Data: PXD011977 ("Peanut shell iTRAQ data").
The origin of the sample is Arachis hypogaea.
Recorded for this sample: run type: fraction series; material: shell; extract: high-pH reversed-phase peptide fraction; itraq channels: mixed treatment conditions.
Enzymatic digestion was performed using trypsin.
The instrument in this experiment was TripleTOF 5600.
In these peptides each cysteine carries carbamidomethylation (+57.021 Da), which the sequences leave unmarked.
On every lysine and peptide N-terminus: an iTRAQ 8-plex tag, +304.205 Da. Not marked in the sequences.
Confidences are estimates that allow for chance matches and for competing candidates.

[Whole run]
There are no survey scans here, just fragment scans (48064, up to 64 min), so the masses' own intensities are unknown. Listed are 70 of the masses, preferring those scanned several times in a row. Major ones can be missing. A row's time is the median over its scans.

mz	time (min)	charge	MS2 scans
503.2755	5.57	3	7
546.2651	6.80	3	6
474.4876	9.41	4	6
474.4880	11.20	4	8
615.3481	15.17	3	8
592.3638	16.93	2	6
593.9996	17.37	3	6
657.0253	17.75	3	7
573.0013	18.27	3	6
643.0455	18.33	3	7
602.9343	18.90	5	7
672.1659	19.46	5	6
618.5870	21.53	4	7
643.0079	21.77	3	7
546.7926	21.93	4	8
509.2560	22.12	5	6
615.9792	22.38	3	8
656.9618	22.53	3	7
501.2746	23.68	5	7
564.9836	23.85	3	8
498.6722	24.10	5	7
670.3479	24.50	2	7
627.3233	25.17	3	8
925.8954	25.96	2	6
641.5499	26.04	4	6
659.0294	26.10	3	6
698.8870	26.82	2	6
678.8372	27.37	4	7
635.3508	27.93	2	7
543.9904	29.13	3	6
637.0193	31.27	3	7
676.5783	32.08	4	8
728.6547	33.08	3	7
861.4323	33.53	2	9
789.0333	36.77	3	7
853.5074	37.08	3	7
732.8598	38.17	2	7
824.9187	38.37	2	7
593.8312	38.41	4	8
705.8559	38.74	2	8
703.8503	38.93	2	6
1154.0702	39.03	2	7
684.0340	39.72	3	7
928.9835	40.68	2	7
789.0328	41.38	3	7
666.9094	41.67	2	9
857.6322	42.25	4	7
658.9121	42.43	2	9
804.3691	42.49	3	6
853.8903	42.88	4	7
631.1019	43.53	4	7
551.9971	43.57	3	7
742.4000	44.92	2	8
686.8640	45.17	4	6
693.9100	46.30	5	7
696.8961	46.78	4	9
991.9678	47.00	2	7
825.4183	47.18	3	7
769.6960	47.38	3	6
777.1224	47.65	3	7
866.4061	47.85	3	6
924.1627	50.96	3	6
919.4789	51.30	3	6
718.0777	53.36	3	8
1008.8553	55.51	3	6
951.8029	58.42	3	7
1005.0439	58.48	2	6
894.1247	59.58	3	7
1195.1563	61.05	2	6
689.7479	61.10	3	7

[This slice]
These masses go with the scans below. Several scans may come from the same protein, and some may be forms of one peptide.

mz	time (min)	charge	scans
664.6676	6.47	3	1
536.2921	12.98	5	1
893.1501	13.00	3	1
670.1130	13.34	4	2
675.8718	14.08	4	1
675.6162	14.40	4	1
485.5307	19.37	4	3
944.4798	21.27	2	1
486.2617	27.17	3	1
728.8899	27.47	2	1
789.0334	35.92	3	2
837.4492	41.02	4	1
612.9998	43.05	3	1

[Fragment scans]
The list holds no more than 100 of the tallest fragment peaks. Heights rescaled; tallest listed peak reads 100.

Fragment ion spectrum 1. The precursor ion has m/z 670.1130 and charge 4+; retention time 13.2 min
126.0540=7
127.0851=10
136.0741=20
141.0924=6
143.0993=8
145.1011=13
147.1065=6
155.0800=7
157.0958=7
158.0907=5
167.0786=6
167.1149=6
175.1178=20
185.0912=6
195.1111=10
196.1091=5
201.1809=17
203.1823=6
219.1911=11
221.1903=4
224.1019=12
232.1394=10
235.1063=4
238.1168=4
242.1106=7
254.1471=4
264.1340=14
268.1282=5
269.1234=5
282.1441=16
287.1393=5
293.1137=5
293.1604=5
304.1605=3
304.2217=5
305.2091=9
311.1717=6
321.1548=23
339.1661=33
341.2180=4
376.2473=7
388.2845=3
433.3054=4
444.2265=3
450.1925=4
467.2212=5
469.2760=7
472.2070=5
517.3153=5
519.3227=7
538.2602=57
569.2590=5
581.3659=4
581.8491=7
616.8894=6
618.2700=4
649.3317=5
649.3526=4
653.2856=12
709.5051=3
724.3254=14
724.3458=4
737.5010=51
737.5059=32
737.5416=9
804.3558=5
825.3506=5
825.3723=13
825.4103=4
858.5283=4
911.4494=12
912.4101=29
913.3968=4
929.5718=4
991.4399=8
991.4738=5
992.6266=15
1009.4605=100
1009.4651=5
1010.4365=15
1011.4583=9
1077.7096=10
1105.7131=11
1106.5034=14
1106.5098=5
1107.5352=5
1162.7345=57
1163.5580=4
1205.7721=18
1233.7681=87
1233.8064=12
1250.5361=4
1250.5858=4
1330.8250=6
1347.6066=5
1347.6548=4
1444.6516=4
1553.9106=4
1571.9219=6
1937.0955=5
Labelled peaks:
| m/z | ion |
|---|---|
| 175.1178 | y1 |
| 304.1605 | y2 |
| 467.2212 | y3 |
| 538.2602 | y4 |
| 653.2856 | y5 |
| 724.3254 | y6 |
| 825.3723 | y7 |
| 912.4101 | y8 |
| 1009.4605 | y9 |
| 1106.5098 | y10 |
| 1250.5361 | y12 |
| 1347.6066 | y13 |
| 1444.6516 | y14 |
| 737.5059 | b1 |
| 992.6266 | b4 |
| 1105.7131 | b5 |
| 1162.7345 | b6 |
| 1233.7681 | b7 |
| 1330.8250 | b8 |
| 1571.9219 | b11 |
| 158.0907 | y1-NH3 |
| 287.1393 | y2-NH3 |
| 450.1925 | y3-NH3 |
| 991.4399 | y9-H2O |
| 1553.9106 | b11-H2O |
| 1937.0955 | b15-NH3 |
| 709.5051 | a1 |
| 1205.7721 | a7 |
| 127.0851 | internal GP-CO |
| 155.0800 | internal GP |
| 157.0958 | internal PS-CO |
| 185.0912 | internal PS |
| 195.1111 | internal PP |
| 224.1019 | internal PSG-H2O |
| 235.1063 | internal AY |
| 242.1106 | internal PSG |
| 264.1340 | internal PPS-H2O |
| 282.1441 | internal PPS |
| 293.1137 | internal YE |
| 339.1661 | internal PPSG |
| 136.0741 | Imm-Y |
| 305.2091 | cleaved tag |
Best match: KPTGLGAPPSGPPSTADAYER 0.99

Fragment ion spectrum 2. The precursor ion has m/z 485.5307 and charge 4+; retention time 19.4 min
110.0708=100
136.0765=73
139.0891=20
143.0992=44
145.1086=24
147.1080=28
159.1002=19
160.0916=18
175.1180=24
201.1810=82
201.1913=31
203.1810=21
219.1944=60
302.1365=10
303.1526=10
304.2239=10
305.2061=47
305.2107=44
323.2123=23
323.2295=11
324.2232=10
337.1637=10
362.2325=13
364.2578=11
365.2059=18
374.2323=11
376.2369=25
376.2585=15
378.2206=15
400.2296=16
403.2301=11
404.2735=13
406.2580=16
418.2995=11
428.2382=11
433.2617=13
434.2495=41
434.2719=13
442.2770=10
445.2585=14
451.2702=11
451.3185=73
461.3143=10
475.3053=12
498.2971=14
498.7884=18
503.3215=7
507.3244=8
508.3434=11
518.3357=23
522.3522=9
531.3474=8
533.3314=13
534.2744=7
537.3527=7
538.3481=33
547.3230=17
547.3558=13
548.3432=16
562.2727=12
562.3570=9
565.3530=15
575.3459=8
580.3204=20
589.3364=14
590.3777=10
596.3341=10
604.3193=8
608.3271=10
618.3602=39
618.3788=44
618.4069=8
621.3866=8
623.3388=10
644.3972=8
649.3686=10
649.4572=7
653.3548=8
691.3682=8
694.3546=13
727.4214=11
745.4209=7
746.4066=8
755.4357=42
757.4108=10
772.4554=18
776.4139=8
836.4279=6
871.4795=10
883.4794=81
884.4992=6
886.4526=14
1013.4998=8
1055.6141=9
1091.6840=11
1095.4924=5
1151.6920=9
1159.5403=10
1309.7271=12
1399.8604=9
Labelled peaks:
| m/z | ion |
|---|---|
| 451.3185 | y1 |
| 538.3481 | y2 |
| 434.2495 | b1 |
| 618.3788 | b3 |
| 755.4357 | b4 |
| 378.2206 | b4++ |
| 883.4794 | b5 |
| 498.7884 | b6++ |
| 580.3204 | b7++ |
| 406.2580 | a1 |
| 590.3777 | a3 |
| 110.0708 | Imm-H |
| 136.0765 | Imm-Y |
| 305.2107 | cleaved tag |
Best match: ELAHQIYLESK 0.99

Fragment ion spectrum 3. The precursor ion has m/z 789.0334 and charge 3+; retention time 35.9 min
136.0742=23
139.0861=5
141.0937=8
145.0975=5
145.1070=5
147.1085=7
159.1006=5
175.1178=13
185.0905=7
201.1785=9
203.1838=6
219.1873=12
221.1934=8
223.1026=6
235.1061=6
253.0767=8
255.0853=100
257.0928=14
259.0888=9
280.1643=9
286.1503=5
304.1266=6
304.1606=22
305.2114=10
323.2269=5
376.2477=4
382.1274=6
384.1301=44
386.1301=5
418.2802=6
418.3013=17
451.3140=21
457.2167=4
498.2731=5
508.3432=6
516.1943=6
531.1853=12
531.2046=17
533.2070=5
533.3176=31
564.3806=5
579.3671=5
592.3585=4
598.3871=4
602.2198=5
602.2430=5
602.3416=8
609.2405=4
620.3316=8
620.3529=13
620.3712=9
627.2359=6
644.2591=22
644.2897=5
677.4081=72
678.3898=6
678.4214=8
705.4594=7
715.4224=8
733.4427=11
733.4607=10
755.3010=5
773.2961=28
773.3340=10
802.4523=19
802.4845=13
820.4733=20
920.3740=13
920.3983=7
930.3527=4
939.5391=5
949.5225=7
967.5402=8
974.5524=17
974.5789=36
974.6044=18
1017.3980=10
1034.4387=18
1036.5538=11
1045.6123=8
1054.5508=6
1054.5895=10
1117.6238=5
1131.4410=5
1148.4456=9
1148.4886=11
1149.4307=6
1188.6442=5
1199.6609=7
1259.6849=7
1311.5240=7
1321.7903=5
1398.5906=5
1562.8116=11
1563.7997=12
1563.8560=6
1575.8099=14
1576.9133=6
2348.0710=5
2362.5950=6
Labelled peaks: -
Best match: unassigned

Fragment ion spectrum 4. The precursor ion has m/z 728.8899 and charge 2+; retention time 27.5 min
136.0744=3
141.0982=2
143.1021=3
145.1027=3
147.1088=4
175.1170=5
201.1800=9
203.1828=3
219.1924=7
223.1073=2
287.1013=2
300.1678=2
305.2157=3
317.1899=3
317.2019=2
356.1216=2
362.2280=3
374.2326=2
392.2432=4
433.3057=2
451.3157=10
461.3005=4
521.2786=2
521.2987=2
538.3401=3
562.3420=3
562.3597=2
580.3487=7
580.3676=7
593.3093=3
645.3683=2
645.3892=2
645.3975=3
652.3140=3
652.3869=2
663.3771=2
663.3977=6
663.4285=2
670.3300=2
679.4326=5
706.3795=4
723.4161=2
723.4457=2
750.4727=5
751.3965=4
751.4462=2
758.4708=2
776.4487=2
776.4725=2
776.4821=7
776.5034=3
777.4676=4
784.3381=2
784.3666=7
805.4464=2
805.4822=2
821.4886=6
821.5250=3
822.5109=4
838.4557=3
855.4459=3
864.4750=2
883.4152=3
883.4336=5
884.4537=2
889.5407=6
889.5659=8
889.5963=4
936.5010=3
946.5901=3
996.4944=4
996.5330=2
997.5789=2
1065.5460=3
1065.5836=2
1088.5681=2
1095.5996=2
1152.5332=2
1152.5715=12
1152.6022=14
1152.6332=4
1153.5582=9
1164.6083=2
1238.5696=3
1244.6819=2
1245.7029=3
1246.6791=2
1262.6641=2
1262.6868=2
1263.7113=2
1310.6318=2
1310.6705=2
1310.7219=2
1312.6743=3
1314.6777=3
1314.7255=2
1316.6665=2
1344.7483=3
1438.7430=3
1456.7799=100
Labelled peaks:
| m/z | ion |
|---|---|
| 175.1170 | y1 |
| 317.1899 | y3 |
| 593.3093 | y5 |
| 706.3795 | y6 |
| 805.4464 | y7 |
| 936.5010 | y8 |
| 1065.5460 | y9 |
| 392.2432 | b1 |
| 521.2786 | b2 |
| 652.3140 | b3 |
| 751.3965 | b4 |
| 864.4750 | b5 |
| 300.1678 | y3-NH3 |
Best match: SEMVIFEAAR 0.90
Likely interfering peptide: GVTTIIGGGDSVAAVEK, charge 3, m/z 728.09; its peaks: y1 451.3157, b2 461.3005, b4 663.3977, b5 776.4725, b6 889.5659, b11 1262.6868

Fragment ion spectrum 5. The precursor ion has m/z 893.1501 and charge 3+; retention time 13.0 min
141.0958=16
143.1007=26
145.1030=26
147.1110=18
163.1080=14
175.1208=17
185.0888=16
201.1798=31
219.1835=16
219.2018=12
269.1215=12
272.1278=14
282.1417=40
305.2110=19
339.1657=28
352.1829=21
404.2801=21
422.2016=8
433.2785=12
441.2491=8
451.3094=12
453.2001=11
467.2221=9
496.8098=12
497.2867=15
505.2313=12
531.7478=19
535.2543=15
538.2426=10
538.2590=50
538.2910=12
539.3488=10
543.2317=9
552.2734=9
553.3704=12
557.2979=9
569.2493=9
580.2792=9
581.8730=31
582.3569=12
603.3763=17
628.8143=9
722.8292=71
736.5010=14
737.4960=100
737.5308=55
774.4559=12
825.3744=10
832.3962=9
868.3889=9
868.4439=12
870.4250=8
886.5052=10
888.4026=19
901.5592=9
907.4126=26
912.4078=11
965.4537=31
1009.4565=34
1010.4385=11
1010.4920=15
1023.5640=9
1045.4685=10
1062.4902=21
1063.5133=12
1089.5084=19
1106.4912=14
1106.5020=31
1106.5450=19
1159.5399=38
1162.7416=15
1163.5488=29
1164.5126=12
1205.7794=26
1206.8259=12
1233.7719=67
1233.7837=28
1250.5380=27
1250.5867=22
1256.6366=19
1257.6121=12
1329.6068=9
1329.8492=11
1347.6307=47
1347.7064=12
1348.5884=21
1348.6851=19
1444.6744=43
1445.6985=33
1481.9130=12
Same neutral mass as scan 1, at another charge and at about the same time. The peaks in common include scan 1's y3, y4, y7, y8, y9, y10, y13 and y14.
Labelled peaks:
| m/z | ion |
|---|---|
| 175.1208 | y1 |
| 467.2221 | y3 |
| 538.2590 | y4 |
| 825.3744 | y7 |
| 912.4078 | y8 |
| 1009.4565 | y9 |
| 505.2313 | y9++ |
| 1106.5020 | y10 |
| 1163.5488 | y11 |
| 1250.5867 | y12 |
| 1347.6307 | y13 |
| 1444.6744 | y14 |
| 722.8292 | y14++ |
| 553.3704 | b5++ |
| 1162.7416 | b6 |
| 581.8730 | b6++ |
| 1233.7719 | b7 |
| 1329.6068 | y13-H2O |
| 1205.7794 | a7 |
| 339.1657 | internal PPSG |
| 305.2110 | cleaved tag |
Best match: KPTGLGAPPSGPPSTADAYER 0.99

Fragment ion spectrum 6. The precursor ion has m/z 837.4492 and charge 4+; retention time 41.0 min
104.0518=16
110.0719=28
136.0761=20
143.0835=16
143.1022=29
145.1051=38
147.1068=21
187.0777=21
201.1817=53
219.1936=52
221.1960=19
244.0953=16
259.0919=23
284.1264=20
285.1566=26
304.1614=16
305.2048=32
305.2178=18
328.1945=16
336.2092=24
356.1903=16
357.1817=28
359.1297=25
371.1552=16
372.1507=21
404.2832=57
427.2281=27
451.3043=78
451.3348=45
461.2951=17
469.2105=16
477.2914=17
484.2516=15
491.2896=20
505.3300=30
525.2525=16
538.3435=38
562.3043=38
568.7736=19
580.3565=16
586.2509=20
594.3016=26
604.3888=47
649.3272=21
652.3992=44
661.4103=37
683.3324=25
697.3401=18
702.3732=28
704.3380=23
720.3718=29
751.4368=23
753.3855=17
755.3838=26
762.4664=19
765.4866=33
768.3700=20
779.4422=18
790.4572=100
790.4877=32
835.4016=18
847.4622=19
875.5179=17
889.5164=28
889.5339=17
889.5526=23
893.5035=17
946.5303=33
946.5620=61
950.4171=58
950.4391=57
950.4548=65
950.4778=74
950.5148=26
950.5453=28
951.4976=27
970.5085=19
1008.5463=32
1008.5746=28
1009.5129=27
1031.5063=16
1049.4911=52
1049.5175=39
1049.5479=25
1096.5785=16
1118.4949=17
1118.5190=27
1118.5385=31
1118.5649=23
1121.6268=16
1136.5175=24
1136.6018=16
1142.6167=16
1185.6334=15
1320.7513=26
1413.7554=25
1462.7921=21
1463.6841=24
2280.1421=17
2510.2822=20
Labelled peaks:
| m/z | ion |
|---|---|
| 580.3565 | y2 |
| 427.2281 | y5++ |
| 950.5148 | y6 |
| 404.2832 | b1 |
| 505.3300 | b2 |
| 604.3888 | b3 |
| 661.4103 | b4 |
| 790.4572 | b5 |
| 889.5339 | b6 |
| 946.5620 | b7 |
| 762.4664 | a5 |
| 104.0518 | Imm-M |
| 110.0719 | Imm-H |
Best match: VTVGEVGMANEDITQVVHVIPSDAEK as its M+1 isotope 0.75 / VTVGEVGMAN(+0.98)EDITQVVHVIPSDAEK 0.10
The 1 Da shift has two readings: isotope or deamidation.

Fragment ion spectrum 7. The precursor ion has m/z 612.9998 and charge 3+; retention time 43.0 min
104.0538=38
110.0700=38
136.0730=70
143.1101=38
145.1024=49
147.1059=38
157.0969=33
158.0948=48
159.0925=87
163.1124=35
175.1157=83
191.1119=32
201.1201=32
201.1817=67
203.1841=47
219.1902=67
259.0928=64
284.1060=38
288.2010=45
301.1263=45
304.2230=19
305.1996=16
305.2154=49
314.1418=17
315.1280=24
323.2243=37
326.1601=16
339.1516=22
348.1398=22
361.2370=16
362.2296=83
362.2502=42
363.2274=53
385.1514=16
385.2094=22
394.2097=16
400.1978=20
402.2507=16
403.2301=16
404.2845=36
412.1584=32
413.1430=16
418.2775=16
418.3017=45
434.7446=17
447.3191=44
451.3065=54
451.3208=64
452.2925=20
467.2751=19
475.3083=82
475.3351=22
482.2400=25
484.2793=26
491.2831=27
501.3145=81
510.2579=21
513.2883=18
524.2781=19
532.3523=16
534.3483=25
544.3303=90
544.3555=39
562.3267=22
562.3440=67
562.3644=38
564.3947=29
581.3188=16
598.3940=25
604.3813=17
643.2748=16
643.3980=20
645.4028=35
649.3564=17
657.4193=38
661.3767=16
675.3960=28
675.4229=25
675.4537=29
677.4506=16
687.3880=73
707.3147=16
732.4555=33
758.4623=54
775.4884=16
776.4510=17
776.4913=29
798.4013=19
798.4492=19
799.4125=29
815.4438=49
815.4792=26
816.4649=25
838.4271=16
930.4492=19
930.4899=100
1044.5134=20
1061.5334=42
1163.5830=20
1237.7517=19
Labelled peaks:
| m/z | ion |
|---|---|
| 175.1157 | y1 |
| 288.2010 | y2 |
| 501.3145 | y4 |
| 687.3880 | y5 |
| 815.4438 | y6 |
| 930.4899 | y7 |
| 1061.5334 | y8 |
| 362.2296 | b1 |
| 475.3083 | b2 |
| 562.3440 | b3 |
| 675.4229 | b4 |
| 776.4913 | b5 |
| 158.0948 | y1-NH3 |
| 484.2793 | y4-NH3 |
| 1044.5134 | y8-NH3 |
| 544.3303 | b3-H2O |
| 657.4193 | b4-H2O |
| 758.4623 | b5-H2O |
| 447.3191 | a2 |
| 534.3483 | a3 |
| 400.1978 | internal WNV |
| 104.0538 | Imm-M |
| 159.0925 | Imm-W |
Best match: GISLTMDQWNVLR 0.99

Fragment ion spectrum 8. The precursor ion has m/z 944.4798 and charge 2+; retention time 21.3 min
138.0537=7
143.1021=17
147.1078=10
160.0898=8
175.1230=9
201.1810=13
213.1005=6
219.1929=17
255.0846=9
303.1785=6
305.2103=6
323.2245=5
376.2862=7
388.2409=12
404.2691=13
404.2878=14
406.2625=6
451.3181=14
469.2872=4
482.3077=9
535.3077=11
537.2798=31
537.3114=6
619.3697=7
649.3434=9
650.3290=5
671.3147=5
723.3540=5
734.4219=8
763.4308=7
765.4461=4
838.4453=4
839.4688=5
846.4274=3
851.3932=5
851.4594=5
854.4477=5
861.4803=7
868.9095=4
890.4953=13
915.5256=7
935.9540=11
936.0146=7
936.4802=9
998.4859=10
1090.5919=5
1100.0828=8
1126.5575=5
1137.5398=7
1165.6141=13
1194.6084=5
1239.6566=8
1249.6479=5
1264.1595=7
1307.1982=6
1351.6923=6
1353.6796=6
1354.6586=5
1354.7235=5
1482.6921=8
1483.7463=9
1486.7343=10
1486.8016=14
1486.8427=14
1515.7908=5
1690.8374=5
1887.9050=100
Labelled peaks:
| m/z | ion |
|---|---|
| 175.1230 | y1 |
| 303.1785 | y2 |
| 537.2798 | y4 |
| 723.3540 | y6 |
| 851.3932 | y7 |
| 998.4859 | y8 |
| 1353.6796 | y11 |
| 1482.6921 | y12 |
| 406.2625 | b1 |
| 535.3077 | b2 |
| 649.3434 | b3 |
| 890.4953 | b5 |
| 1165.6141 | b7 |
| 1351.6923 | b9 |
| 935.9540 | prec-NH3++ |
Best match: TENLQFQADSFQR 0.99

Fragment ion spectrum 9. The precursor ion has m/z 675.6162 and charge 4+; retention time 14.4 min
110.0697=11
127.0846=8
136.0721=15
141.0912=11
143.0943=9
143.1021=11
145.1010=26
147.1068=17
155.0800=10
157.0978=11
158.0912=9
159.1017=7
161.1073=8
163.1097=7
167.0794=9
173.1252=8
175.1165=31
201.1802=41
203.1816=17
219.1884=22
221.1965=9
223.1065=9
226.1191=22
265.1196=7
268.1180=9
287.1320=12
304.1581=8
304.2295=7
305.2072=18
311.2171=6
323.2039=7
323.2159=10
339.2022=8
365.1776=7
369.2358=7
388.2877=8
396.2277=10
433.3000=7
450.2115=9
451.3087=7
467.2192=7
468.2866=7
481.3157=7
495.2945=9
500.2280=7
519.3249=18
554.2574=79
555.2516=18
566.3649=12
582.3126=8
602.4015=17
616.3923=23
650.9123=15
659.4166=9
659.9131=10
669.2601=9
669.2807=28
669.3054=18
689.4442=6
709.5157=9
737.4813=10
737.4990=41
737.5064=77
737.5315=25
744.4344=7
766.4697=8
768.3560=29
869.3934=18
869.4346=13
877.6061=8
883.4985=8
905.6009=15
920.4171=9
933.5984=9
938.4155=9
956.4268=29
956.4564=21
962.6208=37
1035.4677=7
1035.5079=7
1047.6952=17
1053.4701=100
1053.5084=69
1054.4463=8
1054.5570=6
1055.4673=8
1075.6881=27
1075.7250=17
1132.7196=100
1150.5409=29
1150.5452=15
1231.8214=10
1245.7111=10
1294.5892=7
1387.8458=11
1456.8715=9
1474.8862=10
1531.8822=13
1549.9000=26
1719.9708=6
Labelled peaks:
| m/z | ion |
|---|---|
| 175.1165 | y1 |
| 304.1581 | y2 |
| 467.2192 | y3 |
| 554.2574 | y4 |
| 669.2807 | y5 |
| 768.3560 | y6 |
| 869.3934 | y7 |
| 956.4268 | y8 |
| 1053.4701 | y9 |
| 1150.5409 | y10 |
| 1294.5892 | y12 |
| 869.4346 | y17++ |
| 737.5064 | b1 |
| 905.6009 | b3 |
| 962.6208 | b4 |
| 1075.7250 | b5 |
| 1132.7196 | b6 |
| 1231.8214 | b7 |
| 616.3923 | b7++ |
| 659.9131 | b8++ |
| 1549.9000 | b11 |
| 158.0912 | y1-NH3 |
| 287.1320 | y2-NH3 |
| 938.4155 | y8-H2O |
| 1035.4677 | y9-H2O |
| 650.9123 | b8-H2O++ |
| 1387.8458 | b9-H2O |
| 1474.8862 | b10-H2O |
| 1531.8822 | b11-H2O |
| 766.4697 | b11-H2O++ |
| 709.5157 | a1 |
| 877.6061 | a3 |
| 127.0846 | internal GP-CO |
| 155.0800 | internal GP |
| 157.0978 | internal GV |
| 226.1191 | internal PAG |
| 339.2022 | internal PAGL |
| 136.0721 | Imm-Y |
Best match: KPAGLGVSSSGPPSTVDSYER 0.99

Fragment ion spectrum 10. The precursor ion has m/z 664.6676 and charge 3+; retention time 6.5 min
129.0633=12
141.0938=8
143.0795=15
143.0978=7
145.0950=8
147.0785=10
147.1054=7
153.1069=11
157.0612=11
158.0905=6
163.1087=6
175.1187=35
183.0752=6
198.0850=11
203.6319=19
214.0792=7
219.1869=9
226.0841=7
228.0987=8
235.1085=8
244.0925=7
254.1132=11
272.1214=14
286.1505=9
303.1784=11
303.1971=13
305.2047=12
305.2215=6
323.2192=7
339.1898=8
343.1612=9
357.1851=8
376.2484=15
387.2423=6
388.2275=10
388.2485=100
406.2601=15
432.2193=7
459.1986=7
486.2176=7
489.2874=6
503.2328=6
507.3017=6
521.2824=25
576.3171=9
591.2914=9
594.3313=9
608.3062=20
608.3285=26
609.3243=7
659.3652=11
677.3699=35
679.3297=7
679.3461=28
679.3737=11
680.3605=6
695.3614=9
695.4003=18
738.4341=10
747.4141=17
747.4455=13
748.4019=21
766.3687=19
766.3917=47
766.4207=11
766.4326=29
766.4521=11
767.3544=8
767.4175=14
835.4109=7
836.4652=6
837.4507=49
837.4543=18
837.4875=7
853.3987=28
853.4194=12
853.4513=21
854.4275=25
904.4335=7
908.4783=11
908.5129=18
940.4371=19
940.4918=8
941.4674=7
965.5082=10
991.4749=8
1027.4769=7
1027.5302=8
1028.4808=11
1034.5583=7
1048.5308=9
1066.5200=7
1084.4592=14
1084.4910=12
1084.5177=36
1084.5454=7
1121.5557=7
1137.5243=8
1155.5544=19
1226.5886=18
Labelled peaks: -
Best match: none found

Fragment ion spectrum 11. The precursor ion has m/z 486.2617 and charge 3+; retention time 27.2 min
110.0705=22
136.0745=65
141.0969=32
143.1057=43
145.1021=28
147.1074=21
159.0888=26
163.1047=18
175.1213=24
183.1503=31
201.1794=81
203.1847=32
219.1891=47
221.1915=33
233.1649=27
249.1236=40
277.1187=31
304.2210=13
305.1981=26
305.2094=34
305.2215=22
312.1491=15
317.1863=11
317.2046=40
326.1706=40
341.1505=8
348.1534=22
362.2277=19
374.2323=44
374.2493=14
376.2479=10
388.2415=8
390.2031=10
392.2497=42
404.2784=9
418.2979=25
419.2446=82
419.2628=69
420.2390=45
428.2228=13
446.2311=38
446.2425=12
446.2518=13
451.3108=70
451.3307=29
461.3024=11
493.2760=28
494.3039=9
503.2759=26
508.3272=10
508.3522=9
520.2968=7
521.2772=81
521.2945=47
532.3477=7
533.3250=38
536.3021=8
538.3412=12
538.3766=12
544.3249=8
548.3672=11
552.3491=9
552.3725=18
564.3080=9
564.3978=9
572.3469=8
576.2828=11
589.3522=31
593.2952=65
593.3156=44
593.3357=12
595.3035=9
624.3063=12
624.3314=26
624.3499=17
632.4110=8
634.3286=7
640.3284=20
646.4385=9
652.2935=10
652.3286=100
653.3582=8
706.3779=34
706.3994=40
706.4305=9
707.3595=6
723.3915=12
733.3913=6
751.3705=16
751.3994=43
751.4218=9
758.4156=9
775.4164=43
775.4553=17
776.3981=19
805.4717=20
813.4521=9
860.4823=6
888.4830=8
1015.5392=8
The same neutral mass as scan 4, at another charge and at about the same time. Recurring here: scan 4's b1, b3, b4, y1, y5 and y6.
Labelled peaks:
| m/z | ion |
|---|---|
| 175.1213 | y1 |
| 446.2311 | y4 |
| 593.2952 | y5 |
| 706.3779 | y6 |
| 805.4717 | y7 |
| 392.2497 | b1 |
| 521.2945 | b2 |
| 652.3286 | b3 |
| 751.3994 | b4 |
| 428.2228 | y4-H2O |
| 576.2828 | y5-NH3 |
| 503.2759 | b2-H2O |
| 634.3286 | b3-H2O |
| 733.3913 | b4-H2O |
| 624.3314 | a3 |
| 390.2031 | internal IFE |
Best match: SEMVIFEAAR 0.99

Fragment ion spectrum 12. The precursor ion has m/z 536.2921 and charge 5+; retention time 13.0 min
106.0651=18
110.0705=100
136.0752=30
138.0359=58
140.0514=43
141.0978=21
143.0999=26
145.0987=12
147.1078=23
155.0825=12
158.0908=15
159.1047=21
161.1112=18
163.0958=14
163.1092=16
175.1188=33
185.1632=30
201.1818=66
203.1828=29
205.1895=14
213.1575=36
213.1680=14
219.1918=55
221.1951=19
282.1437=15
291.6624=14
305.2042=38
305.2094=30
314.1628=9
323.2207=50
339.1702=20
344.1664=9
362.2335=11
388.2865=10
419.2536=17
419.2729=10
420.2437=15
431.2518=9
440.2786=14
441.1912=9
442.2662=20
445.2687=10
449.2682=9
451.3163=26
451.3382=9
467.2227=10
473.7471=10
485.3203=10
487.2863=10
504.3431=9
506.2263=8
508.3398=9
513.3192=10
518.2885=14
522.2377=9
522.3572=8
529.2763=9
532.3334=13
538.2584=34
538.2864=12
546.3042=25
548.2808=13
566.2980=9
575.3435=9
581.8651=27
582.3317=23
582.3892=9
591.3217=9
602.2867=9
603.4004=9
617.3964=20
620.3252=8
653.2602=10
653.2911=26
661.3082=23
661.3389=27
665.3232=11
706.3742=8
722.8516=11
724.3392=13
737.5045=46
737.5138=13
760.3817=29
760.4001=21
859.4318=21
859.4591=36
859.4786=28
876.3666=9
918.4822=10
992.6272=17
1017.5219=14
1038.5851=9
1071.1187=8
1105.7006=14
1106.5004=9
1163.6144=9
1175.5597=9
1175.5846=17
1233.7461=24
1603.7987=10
The same neutral mass as scan 1, in a different charge state and at about the same time. Recurring here: scan 1's b4, b5, y1, y3, y4, y5, y6 and y10.
Labelled peaks:
| m/z | ion |
|---|---|
| 175.1188 | y1 |
| 467.2227 | y3 |
| 538.2584 | y4 |
| 653.2911 | y5 |
| 724.3392 | y6 |
| 1106.5004 | y10 |
| 722.8516 | y14++ |
| 737.5138 | b1 |
| 992.6272 | b4 |
| 1105.7006 | b5 |
| 581.8651 | b6++ |
| 617.3964 | b7++ |
| 158.0908 | y1-NH3 |
| 136.0752 | Imm-Y |
| 305.2094 | cleaved tag |
Best match: KPTGLGAPPSGPPSTADAYER 0.90

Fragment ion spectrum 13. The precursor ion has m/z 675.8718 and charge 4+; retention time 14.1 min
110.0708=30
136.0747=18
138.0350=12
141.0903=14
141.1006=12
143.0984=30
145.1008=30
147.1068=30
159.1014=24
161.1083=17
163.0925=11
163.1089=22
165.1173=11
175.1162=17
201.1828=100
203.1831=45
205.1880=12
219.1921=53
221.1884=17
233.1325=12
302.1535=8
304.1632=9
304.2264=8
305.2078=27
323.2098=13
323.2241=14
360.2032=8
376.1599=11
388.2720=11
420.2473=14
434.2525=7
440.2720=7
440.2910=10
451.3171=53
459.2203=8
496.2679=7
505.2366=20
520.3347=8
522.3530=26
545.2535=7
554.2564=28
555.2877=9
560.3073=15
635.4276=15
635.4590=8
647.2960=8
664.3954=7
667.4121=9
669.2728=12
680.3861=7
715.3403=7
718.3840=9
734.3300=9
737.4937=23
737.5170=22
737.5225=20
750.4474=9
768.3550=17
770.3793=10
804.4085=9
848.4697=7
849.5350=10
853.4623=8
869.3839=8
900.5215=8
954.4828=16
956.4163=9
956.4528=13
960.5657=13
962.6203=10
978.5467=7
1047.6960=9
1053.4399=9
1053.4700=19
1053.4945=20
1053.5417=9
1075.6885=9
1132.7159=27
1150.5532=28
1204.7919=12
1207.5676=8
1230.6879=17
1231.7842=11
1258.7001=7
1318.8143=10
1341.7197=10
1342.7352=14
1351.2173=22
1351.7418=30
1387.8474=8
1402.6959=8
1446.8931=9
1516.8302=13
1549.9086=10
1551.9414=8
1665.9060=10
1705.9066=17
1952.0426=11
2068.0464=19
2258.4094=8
Labelled peaks:
| m/z | ion |
|---|---|
| 175.1162 | y1 |
| 304.1632 | y2 |
| 554.2564 | y4 |
| 669.2728 | y5 |
| 768.3550 | y6 |
| 869.3839 | y7 |
| 956.4163 | y8 |
| 1053.4945 | y9 |
| 1150.5532 | y10 |
| 1207.5676 | y11 |
| 737.5170 | b1 |
| 962.6203 | b4 |
| 1075.6885 | b5 |
| 1132.7159 | b6 |
| 1231.7842 | b7 |
| 1318.8143 | b8 |
| 1549.9086 | b11 |
| 376.1599 | y6-NH3++ |
| 1387.8474 | b9-H2O |
| 136.0747 | Imm-Y |
Best match: KPAGLGVSSSGPPSTVDSYER as its M+1 isotope 0.99

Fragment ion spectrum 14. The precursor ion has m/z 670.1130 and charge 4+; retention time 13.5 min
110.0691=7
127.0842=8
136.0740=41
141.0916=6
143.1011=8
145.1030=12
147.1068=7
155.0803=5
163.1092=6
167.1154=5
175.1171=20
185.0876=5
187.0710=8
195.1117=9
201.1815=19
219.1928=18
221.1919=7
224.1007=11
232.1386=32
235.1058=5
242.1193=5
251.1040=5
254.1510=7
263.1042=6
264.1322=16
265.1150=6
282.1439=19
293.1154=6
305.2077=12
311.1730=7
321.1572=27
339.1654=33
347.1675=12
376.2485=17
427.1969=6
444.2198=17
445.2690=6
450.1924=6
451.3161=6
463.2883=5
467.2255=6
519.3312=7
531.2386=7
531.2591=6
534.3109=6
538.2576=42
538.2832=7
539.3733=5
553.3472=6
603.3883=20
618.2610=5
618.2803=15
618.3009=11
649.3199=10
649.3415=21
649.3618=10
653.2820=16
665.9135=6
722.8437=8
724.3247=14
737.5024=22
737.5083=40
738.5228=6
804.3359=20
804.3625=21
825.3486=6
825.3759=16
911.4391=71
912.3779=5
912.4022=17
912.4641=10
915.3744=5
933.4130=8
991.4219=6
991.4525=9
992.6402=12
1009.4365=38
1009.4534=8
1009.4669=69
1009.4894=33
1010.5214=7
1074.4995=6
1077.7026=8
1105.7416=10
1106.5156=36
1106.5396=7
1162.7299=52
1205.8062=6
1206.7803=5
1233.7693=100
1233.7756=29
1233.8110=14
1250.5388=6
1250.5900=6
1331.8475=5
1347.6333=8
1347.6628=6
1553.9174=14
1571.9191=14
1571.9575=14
Same precursor as scan 1 and at about the same time. The peaks in common include that scan's y4, y5, y6, y7, y8, y9, y10 and y13.
Labelled peaks:
| m/z | ion |
|---|---|
| 175.1171 | y1 |
| 467.2255 | y3 |
| 538.2576 | y4 |
| 653.2820 | y5 |
| 724.3247 | y6 |
| 825.3759 | y7 |
| 912.4022 | y8 |
| 1009.4534 | y9 |
| 1106.5156 | y10 |
| 1347.6333 | y13 |
| 722.8437 | y14++ |
| 737.5083 | b1 |
| 992.6402 | b4 |
| 1162.7299 | b6 |
| 1233.7756 | b7 |
| 665.9135 | b8++ |
| 1571.9191 | b11 |
| 450.1924 | y3-NH3 |
| 991.4525 | y9-H2O |
| 1553.9174 | b11-H2O |
| 264.1322 | internal PPS-H2O |
| 282.1439 | internal PPS |
| 339.1654 | internal PPSG |
| 136.0740 | Imm-Y |
Best match: KPTGLGAPPSGPPSTADAYER 0.99

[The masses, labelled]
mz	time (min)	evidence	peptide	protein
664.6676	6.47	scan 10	unassigned	-
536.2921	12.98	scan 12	KPTGLGAPPSGPPSTADAYER	Coatomer subunit gamma (A0A445E3K4)
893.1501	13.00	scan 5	KPTGLGAPPSGPPSTADAYER	Coatomer subunit gamma (A0A445E3K4)
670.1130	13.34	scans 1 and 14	KPTGLGAPPSGPPSTADAYER	Coatomer subunit gamma (A0A445E3K4)
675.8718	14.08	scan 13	KPAGLGVSSSGPPSTVDSYER as its M+1 isotope	Coatomer subunit gamma (A0A445E3K4)
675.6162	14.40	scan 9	KPAGLGVSSSGPPSTVDSYER	Coatomer subunit gamma (A0A445E3K4)
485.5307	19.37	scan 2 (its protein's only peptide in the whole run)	ELAHQIYLESK	RNA helicase (A0A445CMR5) (rests on one peptide)
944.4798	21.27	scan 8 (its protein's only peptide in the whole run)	TENLQFQADSFQR	Vesicle-associated membrane protein (A0A6B9VEZ9) (rests on one peptide)
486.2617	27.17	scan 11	SEMVIFEAAR	Coatomer subunit gamma (A0A445E3K4)
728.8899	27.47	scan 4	SEMVIFEAAR	Coatomer subunit gamma (A0A445E3K4)
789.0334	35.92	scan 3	unassigned	-
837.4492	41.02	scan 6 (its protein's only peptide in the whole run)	VTVGEVGMANEDITQVVHVIPSDAEK as its M+1 isotope (uncertain)	RNA helicase (A0A445CMR5) (rests on one peptide)
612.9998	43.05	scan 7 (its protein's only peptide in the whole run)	GISLTMDQWNVLR	Transcriptional coactivator p15 (PC4) C-terminal domain-containing protein (A0A444XX52) (rests on one peptide)

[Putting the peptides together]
- Scans 1, 4, 5, 9, 11, 12, 13 and 14: 3 peptides of Coatomer subunit gamma (Ahy_A03g016545, A0A445E3K4). These scans cover residues 268-277, 605-625 and 1486-1506 of its 1768 residues.
- Scans 2 and 6: 2 peptides of RNA helicase (Ahy_A06g027130, A0A445CMR5). These scans cover residues 316-326 and 438-463 of its 780 residues.